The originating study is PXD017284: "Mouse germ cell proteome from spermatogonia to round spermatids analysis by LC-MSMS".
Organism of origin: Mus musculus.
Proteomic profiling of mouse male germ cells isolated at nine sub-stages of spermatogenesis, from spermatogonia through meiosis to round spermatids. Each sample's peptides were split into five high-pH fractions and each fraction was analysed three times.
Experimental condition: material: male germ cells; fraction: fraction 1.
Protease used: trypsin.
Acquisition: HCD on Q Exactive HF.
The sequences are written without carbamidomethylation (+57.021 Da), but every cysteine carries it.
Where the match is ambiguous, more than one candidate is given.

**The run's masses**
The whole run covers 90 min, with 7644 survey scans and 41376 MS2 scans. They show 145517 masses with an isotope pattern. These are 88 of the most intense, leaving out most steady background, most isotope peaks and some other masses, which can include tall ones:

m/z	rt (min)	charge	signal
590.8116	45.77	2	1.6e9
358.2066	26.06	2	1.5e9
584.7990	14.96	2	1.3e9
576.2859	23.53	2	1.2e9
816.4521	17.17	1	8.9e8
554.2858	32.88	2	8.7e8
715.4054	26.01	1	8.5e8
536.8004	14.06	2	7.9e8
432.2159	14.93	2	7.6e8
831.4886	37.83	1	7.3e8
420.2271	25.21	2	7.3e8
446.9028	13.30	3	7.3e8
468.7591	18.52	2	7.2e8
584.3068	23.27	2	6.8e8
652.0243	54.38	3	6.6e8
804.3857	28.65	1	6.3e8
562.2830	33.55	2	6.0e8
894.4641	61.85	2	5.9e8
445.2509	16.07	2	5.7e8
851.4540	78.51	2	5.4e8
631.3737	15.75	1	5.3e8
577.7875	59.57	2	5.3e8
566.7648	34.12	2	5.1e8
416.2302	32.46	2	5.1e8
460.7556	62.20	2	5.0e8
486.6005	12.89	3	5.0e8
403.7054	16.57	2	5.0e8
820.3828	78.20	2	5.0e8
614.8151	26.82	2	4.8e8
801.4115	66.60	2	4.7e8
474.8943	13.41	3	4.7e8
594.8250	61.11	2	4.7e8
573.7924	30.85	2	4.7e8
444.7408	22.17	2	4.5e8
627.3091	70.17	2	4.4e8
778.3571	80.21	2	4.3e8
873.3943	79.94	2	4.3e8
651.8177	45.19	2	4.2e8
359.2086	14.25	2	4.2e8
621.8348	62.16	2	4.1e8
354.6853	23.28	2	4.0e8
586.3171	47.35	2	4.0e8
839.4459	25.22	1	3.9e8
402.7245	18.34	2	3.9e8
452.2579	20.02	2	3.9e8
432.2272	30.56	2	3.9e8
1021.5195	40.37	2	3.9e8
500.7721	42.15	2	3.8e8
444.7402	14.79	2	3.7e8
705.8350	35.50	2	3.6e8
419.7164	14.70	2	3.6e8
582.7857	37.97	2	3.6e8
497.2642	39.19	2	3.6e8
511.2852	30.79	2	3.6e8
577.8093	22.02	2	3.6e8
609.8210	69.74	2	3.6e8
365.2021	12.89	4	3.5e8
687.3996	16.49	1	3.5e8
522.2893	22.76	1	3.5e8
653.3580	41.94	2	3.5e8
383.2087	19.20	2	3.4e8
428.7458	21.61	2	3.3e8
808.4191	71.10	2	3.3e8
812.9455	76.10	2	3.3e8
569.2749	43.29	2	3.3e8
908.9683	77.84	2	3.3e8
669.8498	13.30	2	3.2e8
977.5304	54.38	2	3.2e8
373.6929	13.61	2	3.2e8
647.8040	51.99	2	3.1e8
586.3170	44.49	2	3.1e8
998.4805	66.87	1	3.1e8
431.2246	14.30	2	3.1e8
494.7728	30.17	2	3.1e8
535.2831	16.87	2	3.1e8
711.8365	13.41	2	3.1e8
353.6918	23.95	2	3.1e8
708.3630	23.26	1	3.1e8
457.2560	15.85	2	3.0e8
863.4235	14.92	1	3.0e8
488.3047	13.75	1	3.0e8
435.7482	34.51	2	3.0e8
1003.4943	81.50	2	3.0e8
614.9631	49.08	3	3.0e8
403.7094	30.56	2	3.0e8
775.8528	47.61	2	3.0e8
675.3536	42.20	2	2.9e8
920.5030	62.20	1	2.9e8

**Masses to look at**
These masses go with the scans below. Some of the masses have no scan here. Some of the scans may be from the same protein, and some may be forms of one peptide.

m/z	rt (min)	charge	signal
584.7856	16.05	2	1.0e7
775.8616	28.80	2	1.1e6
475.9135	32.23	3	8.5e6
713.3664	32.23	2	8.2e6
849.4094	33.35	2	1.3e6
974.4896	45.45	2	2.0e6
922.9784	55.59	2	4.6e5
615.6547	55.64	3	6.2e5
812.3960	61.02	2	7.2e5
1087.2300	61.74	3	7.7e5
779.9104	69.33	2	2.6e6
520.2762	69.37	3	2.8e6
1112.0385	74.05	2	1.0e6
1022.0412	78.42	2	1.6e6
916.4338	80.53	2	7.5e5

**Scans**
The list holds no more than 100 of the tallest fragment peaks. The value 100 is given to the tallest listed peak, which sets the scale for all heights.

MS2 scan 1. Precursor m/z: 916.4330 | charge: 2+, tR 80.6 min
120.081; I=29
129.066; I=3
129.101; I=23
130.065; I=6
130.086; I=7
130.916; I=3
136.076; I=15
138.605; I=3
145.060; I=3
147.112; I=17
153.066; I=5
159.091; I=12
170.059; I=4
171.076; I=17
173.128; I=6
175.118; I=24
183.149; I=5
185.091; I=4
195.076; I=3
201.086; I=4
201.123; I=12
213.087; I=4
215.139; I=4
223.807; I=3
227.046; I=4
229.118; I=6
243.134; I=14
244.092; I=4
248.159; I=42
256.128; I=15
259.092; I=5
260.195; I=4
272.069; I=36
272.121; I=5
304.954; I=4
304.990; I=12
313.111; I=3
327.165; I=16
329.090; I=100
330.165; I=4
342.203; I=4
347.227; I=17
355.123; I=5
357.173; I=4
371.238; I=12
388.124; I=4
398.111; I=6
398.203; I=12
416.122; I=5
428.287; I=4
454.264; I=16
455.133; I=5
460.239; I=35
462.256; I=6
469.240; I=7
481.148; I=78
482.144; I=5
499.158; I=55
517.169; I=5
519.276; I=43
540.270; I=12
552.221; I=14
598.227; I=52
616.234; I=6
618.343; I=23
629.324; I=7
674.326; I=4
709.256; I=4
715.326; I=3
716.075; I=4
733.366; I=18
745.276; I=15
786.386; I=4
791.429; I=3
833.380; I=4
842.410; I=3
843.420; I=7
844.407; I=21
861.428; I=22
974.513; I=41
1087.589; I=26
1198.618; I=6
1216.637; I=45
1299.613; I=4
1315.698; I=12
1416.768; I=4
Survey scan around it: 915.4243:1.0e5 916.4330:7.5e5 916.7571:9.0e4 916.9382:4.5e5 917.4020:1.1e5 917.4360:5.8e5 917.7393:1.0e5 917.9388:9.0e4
Peak annotations: 147.112 y(1) | 248.159 y(2) | 347.227 y(3) | 462.256 y(4) | 519.276 y(5) | 618.343 y(6) | 733.366 y(7) | 861.428 y(8) | 974.513 y(9) | 1087.589 y(10) | 1216.637 y(11) | 1315.698 y(12) | 272.069 b(2) | 329.090 b(3) | 416.122 b(4) | 517.169 b(5) | 616.234 b(6) | 745.276 b(7) | 129.101 y(1)-H2O | 130.086 y(1)-NH3 | 843.420 y(8)-H2O | 844.407 y(8)-NH3 | 1198.618 y(11)-H2O | 398.111 b(4)-H2O | 499.158 b(5)-H2O | 598.227 b(6)-H2O | 388.124 a(4) | 145.060 int GS | 173.128 int TV-CO | 201.123 int TV | 215.139 int EL-CO | 229.118 int VE | 243.134 int EL | 244.092 int QD | 272.121 int DVG | 330.165 int TVE | 342.203 int VEL | 357.173 int LQD
Candidate: CQ[Ammonia-loss]GSTVELLQDVGDVTK
Conf.: 0.75
Other possibilities: something unlisted (0.25)

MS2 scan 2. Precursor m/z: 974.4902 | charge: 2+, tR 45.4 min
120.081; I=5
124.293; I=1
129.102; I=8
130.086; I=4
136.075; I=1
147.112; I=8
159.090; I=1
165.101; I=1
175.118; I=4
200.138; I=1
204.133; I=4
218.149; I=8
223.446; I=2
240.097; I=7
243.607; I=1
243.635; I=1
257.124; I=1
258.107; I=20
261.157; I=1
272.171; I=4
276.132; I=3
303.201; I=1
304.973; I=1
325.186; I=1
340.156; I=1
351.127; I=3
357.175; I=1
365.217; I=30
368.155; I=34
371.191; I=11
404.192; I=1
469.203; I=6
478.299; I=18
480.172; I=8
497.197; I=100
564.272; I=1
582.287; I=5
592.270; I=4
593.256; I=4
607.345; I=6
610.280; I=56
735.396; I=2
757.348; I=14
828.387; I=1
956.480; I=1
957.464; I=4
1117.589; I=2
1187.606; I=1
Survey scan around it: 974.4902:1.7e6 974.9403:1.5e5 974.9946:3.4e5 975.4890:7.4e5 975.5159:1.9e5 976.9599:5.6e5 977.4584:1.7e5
Peak annotations: 147.112 y(1) | 204.133 y(2) | 303.201 y(3) | 276.132 b(2) | 404.192 b(3) | 129.102 y(1)-H2O | 130.086 y(1)-NH3 | 120.081 Imm-F
Candidate: FQQDQLVKEDNIDAVGK picked at isotope +1
Conf.: 0.65
Other possibilities: REAAANTNRPSPGGHERK (0.05); something unlisted (0.30)

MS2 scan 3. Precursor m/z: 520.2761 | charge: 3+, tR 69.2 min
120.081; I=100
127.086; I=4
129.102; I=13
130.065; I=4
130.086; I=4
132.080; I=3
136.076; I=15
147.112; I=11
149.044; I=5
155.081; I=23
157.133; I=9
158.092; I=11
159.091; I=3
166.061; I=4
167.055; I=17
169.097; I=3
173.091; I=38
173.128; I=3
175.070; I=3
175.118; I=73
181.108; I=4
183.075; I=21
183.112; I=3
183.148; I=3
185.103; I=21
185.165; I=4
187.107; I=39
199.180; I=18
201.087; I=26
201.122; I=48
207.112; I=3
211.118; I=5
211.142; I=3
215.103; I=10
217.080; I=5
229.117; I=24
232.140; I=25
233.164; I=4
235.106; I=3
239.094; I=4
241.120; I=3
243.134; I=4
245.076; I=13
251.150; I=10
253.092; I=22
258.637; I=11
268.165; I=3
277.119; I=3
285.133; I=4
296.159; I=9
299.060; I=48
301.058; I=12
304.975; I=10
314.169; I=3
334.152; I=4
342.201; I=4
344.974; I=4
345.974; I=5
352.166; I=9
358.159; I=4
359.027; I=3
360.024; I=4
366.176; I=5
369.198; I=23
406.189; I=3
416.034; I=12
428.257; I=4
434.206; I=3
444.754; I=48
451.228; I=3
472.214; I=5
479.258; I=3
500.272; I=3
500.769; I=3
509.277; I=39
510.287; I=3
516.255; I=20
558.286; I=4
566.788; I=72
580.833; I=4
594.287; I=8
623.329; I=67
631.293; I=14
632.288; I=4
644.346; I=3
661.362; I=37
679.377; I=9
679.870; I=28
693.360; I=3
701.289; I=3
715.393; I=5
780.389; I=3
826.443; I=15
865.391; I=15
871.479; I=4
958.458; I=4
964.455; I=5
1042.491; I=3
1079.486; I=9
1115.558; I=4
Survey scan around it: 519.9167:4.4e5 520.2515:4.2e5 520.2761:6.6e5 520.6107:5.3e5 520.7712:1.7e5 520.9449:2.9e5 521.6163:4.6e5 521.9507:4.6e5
Peak annotations: 175.118 y(1) | 451.228 y(3) | 661.362 y(5) | 444.754 y(7)²⁺ | 509.277 y(8)²⁺ | 566.788 y(9)²⁺ | 623.329 y(10)²⁺ | 679.870 y(11)²⁺ | 715.393 y(12)²⁺ | 201.087 b(2) | 314.169 b(3) | 158.092 y(1)-NH3 | 434.206 y(3)-NH3 | 644.346 y(5)-NH3 | 871.479 y(7)-NH3 | 500.272 y(8)-H2O²⁺ | 500.769 y(8)-NH3²⁺ | 1115.558 y(9)-NH3 | 183.075 b(2)-H2O | 296.159 b(3)-H2O | 173.091 a(2) | 183.148 int PL-CO | 201.122 int LD-CO | 211.142 int PL | 217.080 int DE-CO | 229.117 int LD | 245.076 int DE | 277.119 int FE | 342.201 int LLD | 358.159 int LDE | 472.214 int DEAR | 120.081 Imm-F
Candidate: EALLDEARPLFER
Conf.: 0.99

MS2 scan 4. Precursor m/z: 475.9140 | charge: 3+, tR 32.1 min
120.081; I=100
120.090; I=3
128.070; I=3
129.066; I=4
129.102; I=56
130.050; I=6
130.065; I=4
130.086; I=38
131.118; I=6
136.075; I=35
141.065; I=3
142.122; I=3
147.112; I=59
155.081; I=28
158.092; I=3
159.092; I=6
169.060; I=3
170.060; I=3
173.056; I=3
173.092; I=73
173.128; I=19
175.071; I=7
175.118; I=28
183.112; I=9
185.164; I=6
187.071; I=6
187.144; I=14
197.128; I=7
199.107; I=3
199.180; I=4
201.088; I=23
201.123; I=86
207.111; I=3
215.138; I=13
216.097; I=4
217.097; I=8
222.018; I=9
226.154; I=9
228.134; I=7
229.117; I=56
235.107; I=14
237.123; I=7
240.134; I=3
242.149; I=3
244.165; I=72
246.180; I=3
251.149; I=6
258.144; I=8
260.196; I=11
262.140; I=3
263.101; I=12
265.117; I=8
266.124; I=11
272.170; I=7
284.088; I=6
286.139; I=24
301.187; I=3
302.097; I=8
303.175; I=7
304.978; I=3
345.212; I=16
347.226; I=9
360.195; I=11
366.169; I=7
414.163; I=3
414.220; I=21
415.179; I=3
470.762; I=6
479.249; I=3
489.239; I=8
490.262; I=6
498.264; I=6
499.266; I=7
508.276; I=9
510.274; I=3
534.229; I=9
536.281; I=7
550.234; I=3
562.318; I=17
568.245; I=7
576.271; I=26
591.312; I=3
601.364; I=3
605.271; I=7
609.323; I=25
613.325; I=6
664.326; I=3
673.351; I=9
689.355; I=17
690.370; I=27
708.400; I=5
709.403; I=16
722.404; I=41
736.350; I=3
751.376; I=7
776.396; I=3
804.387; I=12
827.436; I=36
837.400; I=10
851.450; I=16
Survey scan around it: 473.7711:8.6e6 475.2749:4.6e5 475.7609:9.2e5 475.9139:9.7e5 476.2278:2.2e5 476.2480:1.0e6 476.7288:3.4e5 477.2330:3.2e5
Peak annotations: 147.112 y(1) | 260.196 y(2) | 347.226 y(3) | 562.318 y(5) | 690.370 y(6) | 827.436 y(7) | 414.220 y(7)²⁺ | 470.762 y(8)²⁺ | 613.325 y(11)²⁺ | 201.088 b(2) | 736.350 b(7) | 129.102 y(1)-H2O | 130.086 y(1)-NH3 | 673.351 y(6)-NH3 | 173.092 a(2) | 284.088 int EGD-H2O | 286.139 int GDL | 302.097 int EGD | 415.179 int EGDL
Candidate: AEGDLIHQSQSLK
Conf.: 0.99
Likely interfering peptide: VEITYTPK, charge 2, m/z 475.76; its peaks: 229.117 b(2) | 244.165 y(2) | 345.212 y(3) | 508.276 y(4) | 609.323 y(5) | 722.404 y(6) | 851.450 y(7)

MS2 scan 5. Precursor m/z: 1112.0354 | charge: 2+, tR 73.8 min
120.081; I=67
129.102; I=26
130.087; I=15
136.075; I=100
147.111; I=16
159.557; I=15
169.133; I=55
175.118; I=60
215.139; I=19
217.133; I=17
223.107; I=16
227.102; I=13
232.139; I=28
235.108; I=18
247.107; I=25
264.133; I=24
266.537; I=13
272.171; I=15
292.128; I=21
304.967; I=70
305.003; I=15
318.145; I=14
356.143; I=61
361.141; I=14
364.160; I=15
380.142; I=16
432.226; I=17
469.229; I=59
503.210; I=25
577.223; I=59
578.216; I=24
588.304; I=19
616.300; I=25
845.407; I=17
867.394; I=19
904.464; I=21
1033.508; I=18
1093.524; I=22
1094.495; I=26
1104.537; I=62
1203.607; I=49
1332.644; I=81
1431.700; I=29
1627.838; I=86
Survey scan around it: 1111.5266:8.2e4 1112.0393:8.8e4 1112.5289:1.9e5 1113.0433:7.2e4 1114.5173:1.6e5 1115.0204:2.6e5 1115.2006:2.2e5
Peak annotations: 175.118 y(1) | 232.139 y(2) | 904.464 y(8) | 1033.508 y(9) | 1104.537 y(10) | 1203.607 y(11) | 1332.644 y(12) | 1431.700 y(13) | 1627.838 y(15) | 292.128 b(2) | 577.223 b(5)-H2O | 264.133 a(2) | 136.075 Imm-Y
Candidate: QYSTDPVVEVAETCQLAVGR picked at isotope +1
Conf.: 0.99

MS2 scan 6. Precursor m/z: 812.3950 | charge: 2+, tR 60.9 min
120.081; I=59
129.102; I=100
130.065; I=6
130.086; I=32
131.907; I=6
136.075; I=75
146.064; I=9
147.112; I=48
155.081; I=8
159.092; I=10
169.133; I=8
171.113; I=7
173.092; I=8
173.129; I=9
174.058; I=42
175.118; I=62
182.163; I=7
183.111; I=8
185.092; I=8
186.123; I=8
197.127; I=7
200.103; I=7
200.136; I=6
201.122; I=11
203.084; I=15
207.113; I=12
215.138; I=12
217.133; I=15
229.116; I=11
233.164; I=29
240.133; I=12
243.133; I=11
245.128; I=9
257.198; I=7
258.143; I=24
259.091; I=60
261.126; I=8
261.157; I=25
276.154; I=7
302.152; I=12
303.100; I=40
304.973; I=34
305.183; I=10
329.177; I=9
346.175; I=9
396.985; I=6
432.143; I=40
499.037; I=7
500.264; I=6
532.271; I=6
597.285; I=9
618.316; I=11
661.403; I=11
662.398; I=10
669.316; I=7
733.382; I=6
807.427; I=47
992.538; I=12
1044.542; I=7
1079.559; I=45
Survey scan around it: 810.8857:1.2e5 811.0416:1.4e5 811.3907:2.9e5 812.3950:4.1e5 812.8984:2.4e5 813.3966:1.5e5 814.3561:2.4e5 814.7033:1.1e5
Peak annotations: 147.112 y(1) | 276.154 y(2) | 597.285 y(5) | 807.427 y(7) | 992.538 y(9) | 1079.559 y(10) | 174.058 b(1) | 303.100 b(2) | 432.143 b(3) | 129.102 y(1)-H2O | 130.086 y(1)-NH3 | 258.143 y(2)-H2O | 329.177 y(3)-H2O | 146.064 a(1) | 532.271 int PLSYA | 136.075 Imm-Y
Candidate: [Acetyl]-MEELSGKPLSYAEK
Conf.: 0.99

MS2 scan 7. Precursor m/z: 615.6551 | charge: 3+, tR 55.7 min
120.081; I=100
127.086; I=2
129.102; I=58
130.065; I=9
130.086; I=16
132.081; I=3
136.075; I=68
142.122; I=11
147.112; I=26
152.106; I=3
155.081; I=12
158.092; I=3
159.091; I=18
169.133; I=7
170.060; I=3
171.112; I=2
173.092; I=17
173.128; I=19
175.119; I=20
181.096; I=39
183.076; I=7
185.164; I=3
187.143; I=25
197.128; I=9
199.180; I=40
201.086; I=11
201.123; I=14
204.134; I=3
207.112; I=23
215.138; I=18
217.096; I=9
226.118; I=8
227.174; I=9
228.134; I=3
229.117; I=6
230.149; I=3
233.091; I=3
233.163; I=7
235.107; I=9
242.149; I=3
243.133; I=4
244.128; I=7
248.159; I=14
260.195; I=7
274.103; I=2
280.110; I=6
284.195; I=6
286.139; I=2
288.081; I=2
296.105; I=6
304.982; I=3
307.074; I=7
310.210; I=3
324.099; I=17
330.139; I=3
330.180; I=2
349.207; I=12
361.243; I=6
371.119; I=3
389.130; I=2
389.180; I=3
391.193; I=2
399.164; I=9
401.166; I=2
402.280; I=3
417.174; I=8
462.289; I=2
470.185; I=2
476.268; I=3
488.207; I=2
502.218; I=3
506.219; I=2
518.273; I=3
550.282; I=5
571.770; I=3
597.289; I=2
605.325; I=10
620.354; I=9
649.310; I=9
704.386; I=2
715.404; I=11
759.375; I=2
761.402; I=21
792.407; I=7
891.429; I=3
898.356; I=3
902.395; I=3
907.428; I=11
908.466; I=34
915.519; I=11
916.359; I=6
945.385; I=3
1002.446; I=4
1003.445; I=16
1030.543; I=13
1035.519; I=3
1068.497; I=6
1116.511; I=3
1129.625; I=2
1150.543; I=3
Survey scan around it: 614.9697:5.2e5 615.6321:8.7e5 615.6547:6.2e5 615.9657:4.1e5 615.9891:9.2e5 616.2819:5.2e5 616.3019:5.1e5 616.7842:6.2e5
Peak annotations: 175.119 y(1) | 402.280 y(3) | 715.404 y(6) | 915.519 y(8) | 1030.543 y(9) | 1129.625 y(10) | 759.375 y(14)²⁺ | 215.138 b(2) | 158.092 y(1)-NH3 | 349.207 y(6)-H2O²⁺ | 197.128 b(2)-H2O | 310.210 b(3)-H2O | 597.289 b(6)-H2O | 187.143 a(2)
Candidate: LTLDGDTVDSITPDKVR
Conf.: 0.90
Likely interfering peptide: YCFGVEDTLK, charge 2, m/z 616.28; its peaks: 147.112 y(1) | 260.195 y(2) | 324.099 b(2) | 361.243 y(3) | 476.268 y(4) | 761.402 y(7) | 908.466 y(8) | 1068.497 y(9)

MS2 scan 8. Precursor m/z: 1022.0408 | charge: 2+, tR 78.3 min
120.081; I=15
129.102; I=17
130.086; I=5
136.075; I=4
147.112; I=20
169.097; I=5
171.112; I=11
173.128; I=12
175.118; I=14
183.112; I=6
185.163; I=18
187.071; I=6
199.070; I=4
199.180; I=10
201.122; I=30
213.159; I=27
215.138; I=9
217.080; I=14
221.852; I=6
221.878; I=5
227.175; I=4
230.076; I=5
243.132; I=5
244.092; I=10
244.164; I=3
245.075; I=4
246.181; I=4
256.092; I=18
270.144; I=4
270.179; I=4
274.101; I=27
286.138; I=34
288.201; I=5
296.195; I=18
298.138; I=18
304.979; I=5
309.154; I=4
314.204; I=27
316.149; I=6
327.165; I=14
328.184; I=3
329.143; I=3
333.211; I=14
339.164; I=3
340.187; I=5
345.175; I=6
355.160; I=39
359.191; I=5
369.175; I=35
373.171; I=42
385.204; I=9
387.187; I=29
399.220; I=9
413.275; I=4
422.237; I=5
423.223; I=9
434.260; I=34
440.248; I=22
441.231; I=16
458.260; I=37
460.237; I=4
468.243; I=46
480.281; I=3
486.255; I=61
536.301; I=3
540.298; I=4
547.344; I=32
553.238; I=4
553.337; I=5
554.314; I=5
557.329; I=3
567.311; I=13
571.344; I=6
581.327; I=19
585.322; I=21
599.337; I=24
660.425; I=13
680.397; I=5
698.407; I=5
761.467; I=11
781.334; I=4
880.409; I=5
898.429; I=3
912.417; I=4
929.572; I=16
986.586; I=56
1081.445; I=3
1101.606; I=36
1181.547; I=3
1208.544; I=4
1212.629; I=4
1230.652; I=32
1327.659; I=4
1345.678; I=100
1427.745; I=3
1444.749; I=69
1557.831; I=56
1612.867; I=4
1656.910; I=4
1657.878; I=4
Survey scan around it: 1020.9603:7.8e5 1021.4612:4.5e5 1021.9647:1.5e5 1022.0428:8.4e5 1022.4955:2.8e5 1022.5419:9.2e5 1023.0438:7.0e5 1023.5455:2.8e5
Peak annotations: 147.112 y(1) | 246.181 y(2) | 333.211 y(3) | 434.260 y(4) | 547.344 y(5) | 660.425 y(6) | 761.467 y(7) | 929.572 y(9) | 986.586 y(10) | 1101.606 y(11) | 1230.652 y(12) | 1345.678 y(13) | 1444.749 y(14) | 1557.831 y(15) | 1656.910 y(16) | 171.112 b(2) | 286.138 b(3) | 387.187 b(4) | 486.255 b(5) | 599.337 b(6) | 698.407 b(7) | 129.102 y(1)-H2O | 130.086 y(1)-NH3 | 1212.629 y(12)-H2O | 1327.659 y(13)-H2O | 369.175 b(4)-H2O | 468.243 b(5)-H2O | 581.327 b(6)-H2O | 680.397 b(7)-H2O | 359.191 a(4) | 458.260 a(5) | 571.344 a(6) | 169.097 int PA | 173.128 int TV-CO | 183.112 int TV-H2O | 185.163 int VL-CO | 199.070 int DT-H2O | 199.180 int IL-CO | 201.122 int TV | 213.159 int VL | 215.138 int TI | 217.080 int DT | 227.175 int IL | 245.075 int DE | 256.092 int GDT-H2O | 270.144 int PAT | 274.101 int GDT | 296.195 int TVL-H2O | 298.138 int DTV-H2O | 314.204 int TVL | 316.149 int DTV | 327.165 int GPAT | 328.184 int LVD | 373.171 int GDTV | 413.275 int TVLV
Candidate: IGDTVLVDEDGPATILTSVK
Conf.: 0.99

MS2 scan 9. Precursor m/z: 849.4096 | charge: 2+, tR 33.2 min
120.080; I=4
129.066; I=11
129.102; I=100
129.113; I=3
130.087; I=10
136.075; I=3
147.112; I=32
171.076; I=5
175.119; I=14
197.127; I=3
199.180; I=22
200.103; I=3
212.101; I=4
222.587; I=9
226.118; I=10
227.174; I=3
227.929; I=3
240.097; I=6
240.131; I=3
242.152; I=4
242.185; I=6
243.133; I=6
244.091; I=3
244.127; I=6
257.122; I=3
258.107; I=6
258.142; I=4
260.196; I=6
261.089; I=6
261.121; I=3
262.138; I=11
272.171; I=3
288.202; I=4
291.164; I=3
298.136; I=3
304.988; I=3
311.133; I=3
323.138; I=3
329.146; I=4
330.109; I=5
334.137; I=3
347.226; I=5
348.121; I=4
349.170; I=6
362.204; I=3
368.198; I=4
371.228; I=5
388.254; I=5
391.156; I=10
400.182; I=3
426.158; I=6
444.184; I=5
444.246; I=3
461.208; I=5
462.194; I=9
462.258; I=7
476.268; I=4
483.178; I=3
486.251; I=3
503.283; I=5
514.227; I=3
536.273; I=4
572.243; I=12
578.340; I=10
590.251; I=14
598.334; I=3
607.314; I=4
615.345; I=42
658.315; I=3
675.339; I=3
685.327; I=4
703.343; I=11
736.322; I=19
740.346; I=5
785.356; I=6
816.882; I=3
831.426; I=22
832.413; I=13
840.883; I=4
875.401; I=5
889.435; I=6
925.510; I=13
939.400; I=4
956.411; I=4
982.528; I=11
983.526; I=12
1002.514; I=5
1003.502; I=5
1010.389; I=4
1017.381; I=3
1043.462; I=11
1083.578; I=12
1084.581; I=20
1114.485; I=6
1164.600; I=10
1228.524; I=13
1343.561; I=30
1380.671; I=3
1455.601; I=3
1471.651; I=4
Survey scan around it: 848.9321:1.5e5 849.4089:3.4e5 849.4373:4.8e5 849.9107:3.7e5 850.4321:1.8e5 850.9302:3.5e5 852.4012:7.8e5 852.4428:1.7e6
Peak annotations: 147.112 y(1) | 262.138 y(2) | 349.170 y(3) | 462.258 y(4) | 740.346 y(6) | 956.411 y(8) | 1043.462 y(9) | 1114.485 y(10) | 1228.524 y(11) | 1343.561 y(12) | 1471.651 y(13) | 736.322 y(13)²⁺ | 227.174 b(2) | 675.339 b(12)²⁺ | 129.102 y(1)-H2O | 130.087 y(1)-NH3 | 244.127 y(2)-H2O | 444.246 y(4)-H2O | 939.400 y(8)-NH3 | 199.180 a(2) | 136.075 Imm-Y
Candidate: LIKN[Deamidated]NASTDYDLSDK
Conf.: 0.95

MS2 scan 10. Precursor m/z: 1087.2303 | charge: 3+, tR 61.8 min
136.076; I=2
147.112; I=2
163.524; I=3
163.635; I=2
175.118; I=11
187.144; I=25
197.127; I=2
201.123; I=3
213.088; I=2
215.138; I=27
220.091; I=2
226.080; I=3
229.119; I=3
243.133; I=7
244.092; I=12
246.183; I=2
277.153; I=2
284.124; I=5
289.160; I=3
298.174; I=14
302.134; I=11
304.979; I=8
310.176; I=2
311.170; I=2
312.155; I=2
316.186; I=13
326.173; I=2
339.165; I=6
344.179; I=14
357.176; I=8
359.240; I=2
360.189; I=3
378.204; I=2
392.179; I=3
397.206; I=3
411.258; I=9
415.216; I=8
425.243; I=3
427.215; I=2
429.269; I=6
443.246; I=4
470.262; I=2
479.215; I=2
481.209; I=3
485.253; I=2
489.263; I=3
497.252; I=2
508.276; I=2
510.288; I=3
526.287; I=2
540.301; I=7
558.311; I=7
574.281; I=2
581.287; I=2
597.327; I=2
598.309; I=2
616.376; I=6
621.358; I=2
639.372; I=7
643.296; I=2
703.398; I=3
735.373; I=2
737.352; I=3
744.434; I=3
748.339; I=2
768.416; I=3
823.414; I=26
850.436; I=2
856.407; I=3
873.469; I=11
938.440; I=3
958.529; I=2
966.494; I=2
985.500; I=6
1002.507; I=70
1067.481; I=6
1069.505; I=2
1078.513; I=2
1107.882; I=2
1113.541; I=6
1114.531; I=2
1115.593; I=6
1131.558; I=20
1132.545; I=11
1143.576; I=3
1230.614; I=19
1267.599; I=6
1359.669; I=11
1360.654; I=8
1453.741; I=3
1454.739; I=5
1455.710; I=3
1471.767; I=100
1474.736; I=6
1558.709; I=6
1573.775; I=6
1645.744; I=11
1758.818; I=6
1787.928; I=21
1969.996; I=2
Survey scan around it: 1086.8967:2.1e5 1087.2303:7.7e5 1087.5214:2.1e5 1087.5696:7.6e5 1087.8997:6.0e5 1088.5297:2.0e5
Peak annotations: none made
Candidate: no confident match

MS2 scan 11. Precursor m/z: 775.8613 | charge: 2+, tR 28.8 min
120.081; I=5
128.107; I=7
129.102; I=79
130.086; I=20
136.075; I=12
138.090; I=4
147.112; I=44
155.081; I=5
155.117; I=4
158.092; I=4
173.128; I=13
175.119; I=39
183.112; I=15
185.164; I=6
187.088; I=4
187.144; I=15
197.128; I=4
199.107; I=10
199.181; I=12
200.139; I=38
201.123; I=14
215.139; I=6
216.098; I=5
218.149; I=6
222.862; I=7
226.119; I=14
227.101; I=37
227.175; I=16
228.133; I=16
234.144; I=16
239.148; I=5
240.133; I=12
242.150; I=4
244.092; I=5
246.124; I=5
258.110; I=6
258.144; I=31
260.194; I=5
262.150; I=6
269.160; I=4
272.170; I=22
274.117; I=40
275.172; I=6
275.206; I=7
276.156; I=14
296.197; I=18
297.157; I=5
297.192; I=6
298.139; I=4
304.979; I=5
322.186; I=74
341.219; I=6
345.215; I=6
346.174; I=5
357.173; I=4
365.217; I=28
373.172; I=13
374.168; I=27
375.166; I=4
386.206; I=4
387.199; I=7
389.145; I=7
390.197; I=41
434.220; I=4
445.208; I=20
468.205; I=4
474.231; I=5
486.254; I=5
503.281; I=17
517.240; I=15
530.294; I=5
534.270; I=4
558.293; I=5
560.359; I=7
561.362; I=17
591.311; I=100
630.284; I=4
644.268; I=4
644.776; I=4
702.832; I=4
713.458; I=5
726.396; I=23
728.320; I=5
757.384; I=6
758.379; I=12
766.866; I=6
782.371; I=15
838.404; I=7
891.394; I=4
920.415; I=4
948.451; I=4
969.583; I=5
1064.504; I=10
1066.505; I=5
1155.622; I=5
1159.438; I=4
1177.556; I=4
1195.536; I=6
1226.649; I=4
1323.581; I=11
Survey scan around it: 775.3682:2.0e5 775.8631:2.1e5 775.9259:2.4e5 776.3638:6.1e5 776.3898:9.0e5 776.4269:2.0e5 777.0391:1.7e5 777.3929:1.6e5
Peak annotations: 147.112 y(1) | 276.156 y(2) | 782.371 y(6) | 1066.505 y(8) | 1195.536 y(9) | 1323.581 y(10) | 228.133 b(2) | 129.102 y(1)-H2O | 130.086 y(1)-NH3 | 258.144 y(2)-H2O | 386.206 y(3)-H2O | 468.205 b(4)-NH3 | 200.139 a(2) | 766.866 p-H2O²⁺ | 120.081 Imm-F | 136.075 Imm-Y
Candidate: NLQEFHSQYQEK
Conf.: 0.98

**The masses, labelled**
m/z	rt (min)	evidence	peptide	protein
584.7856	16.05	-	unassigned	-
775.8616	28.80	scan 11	NLQEFHSQYQEK	Pik3r3
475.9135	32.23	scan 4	AEGDLIHQSQSLK	Trim6
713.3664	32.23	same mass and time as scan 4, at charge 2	AEGDLIHQSQSLK	Trim6
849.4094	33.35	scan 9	LIKN[Deamidated]NASTDYDLSDK	Rpl3
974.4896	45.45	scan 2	FQQDQLVKEDNIDAVGK picked at isotope +1 (uncertain)	Pik3r3, if the peptide is right
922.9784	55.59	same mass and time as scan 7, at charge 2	LTLDGDTVDSITPDKVR	Ddhd1
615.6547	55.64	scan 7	LTLDGDTVDSITPDKVR	Ddhd1
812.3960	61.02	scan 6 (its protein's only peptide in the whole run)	[Acetyl]-MEELSGKPLSYAEK	Palb2 (rests on one peptide)
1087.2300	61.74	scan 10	unassigned	-
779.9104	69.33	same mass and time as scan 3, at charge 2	EALLDEARPLFER	Dohh
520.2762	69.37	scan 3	EALLDEARPLFER	Dohh
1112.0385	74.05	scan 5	QYSTDPVVEVAETCQLAVGR picked at isotope +1	Dohh
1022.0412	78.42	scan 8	IGDTVLVDEDGPATILTSVK	Supt16h
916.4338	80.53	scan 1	CQ[Ammonia-loss]GSTVELLQDVGDVTK (uncertain)	Trim6, if the peptide is right

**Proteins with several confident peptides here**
- Scans 3 and 5: 2 peptides of Deoxyhypusine hydroxylase (Dohh, Q99LN9). These scans cover residues 109-128 and 164-176 of its 302 residues.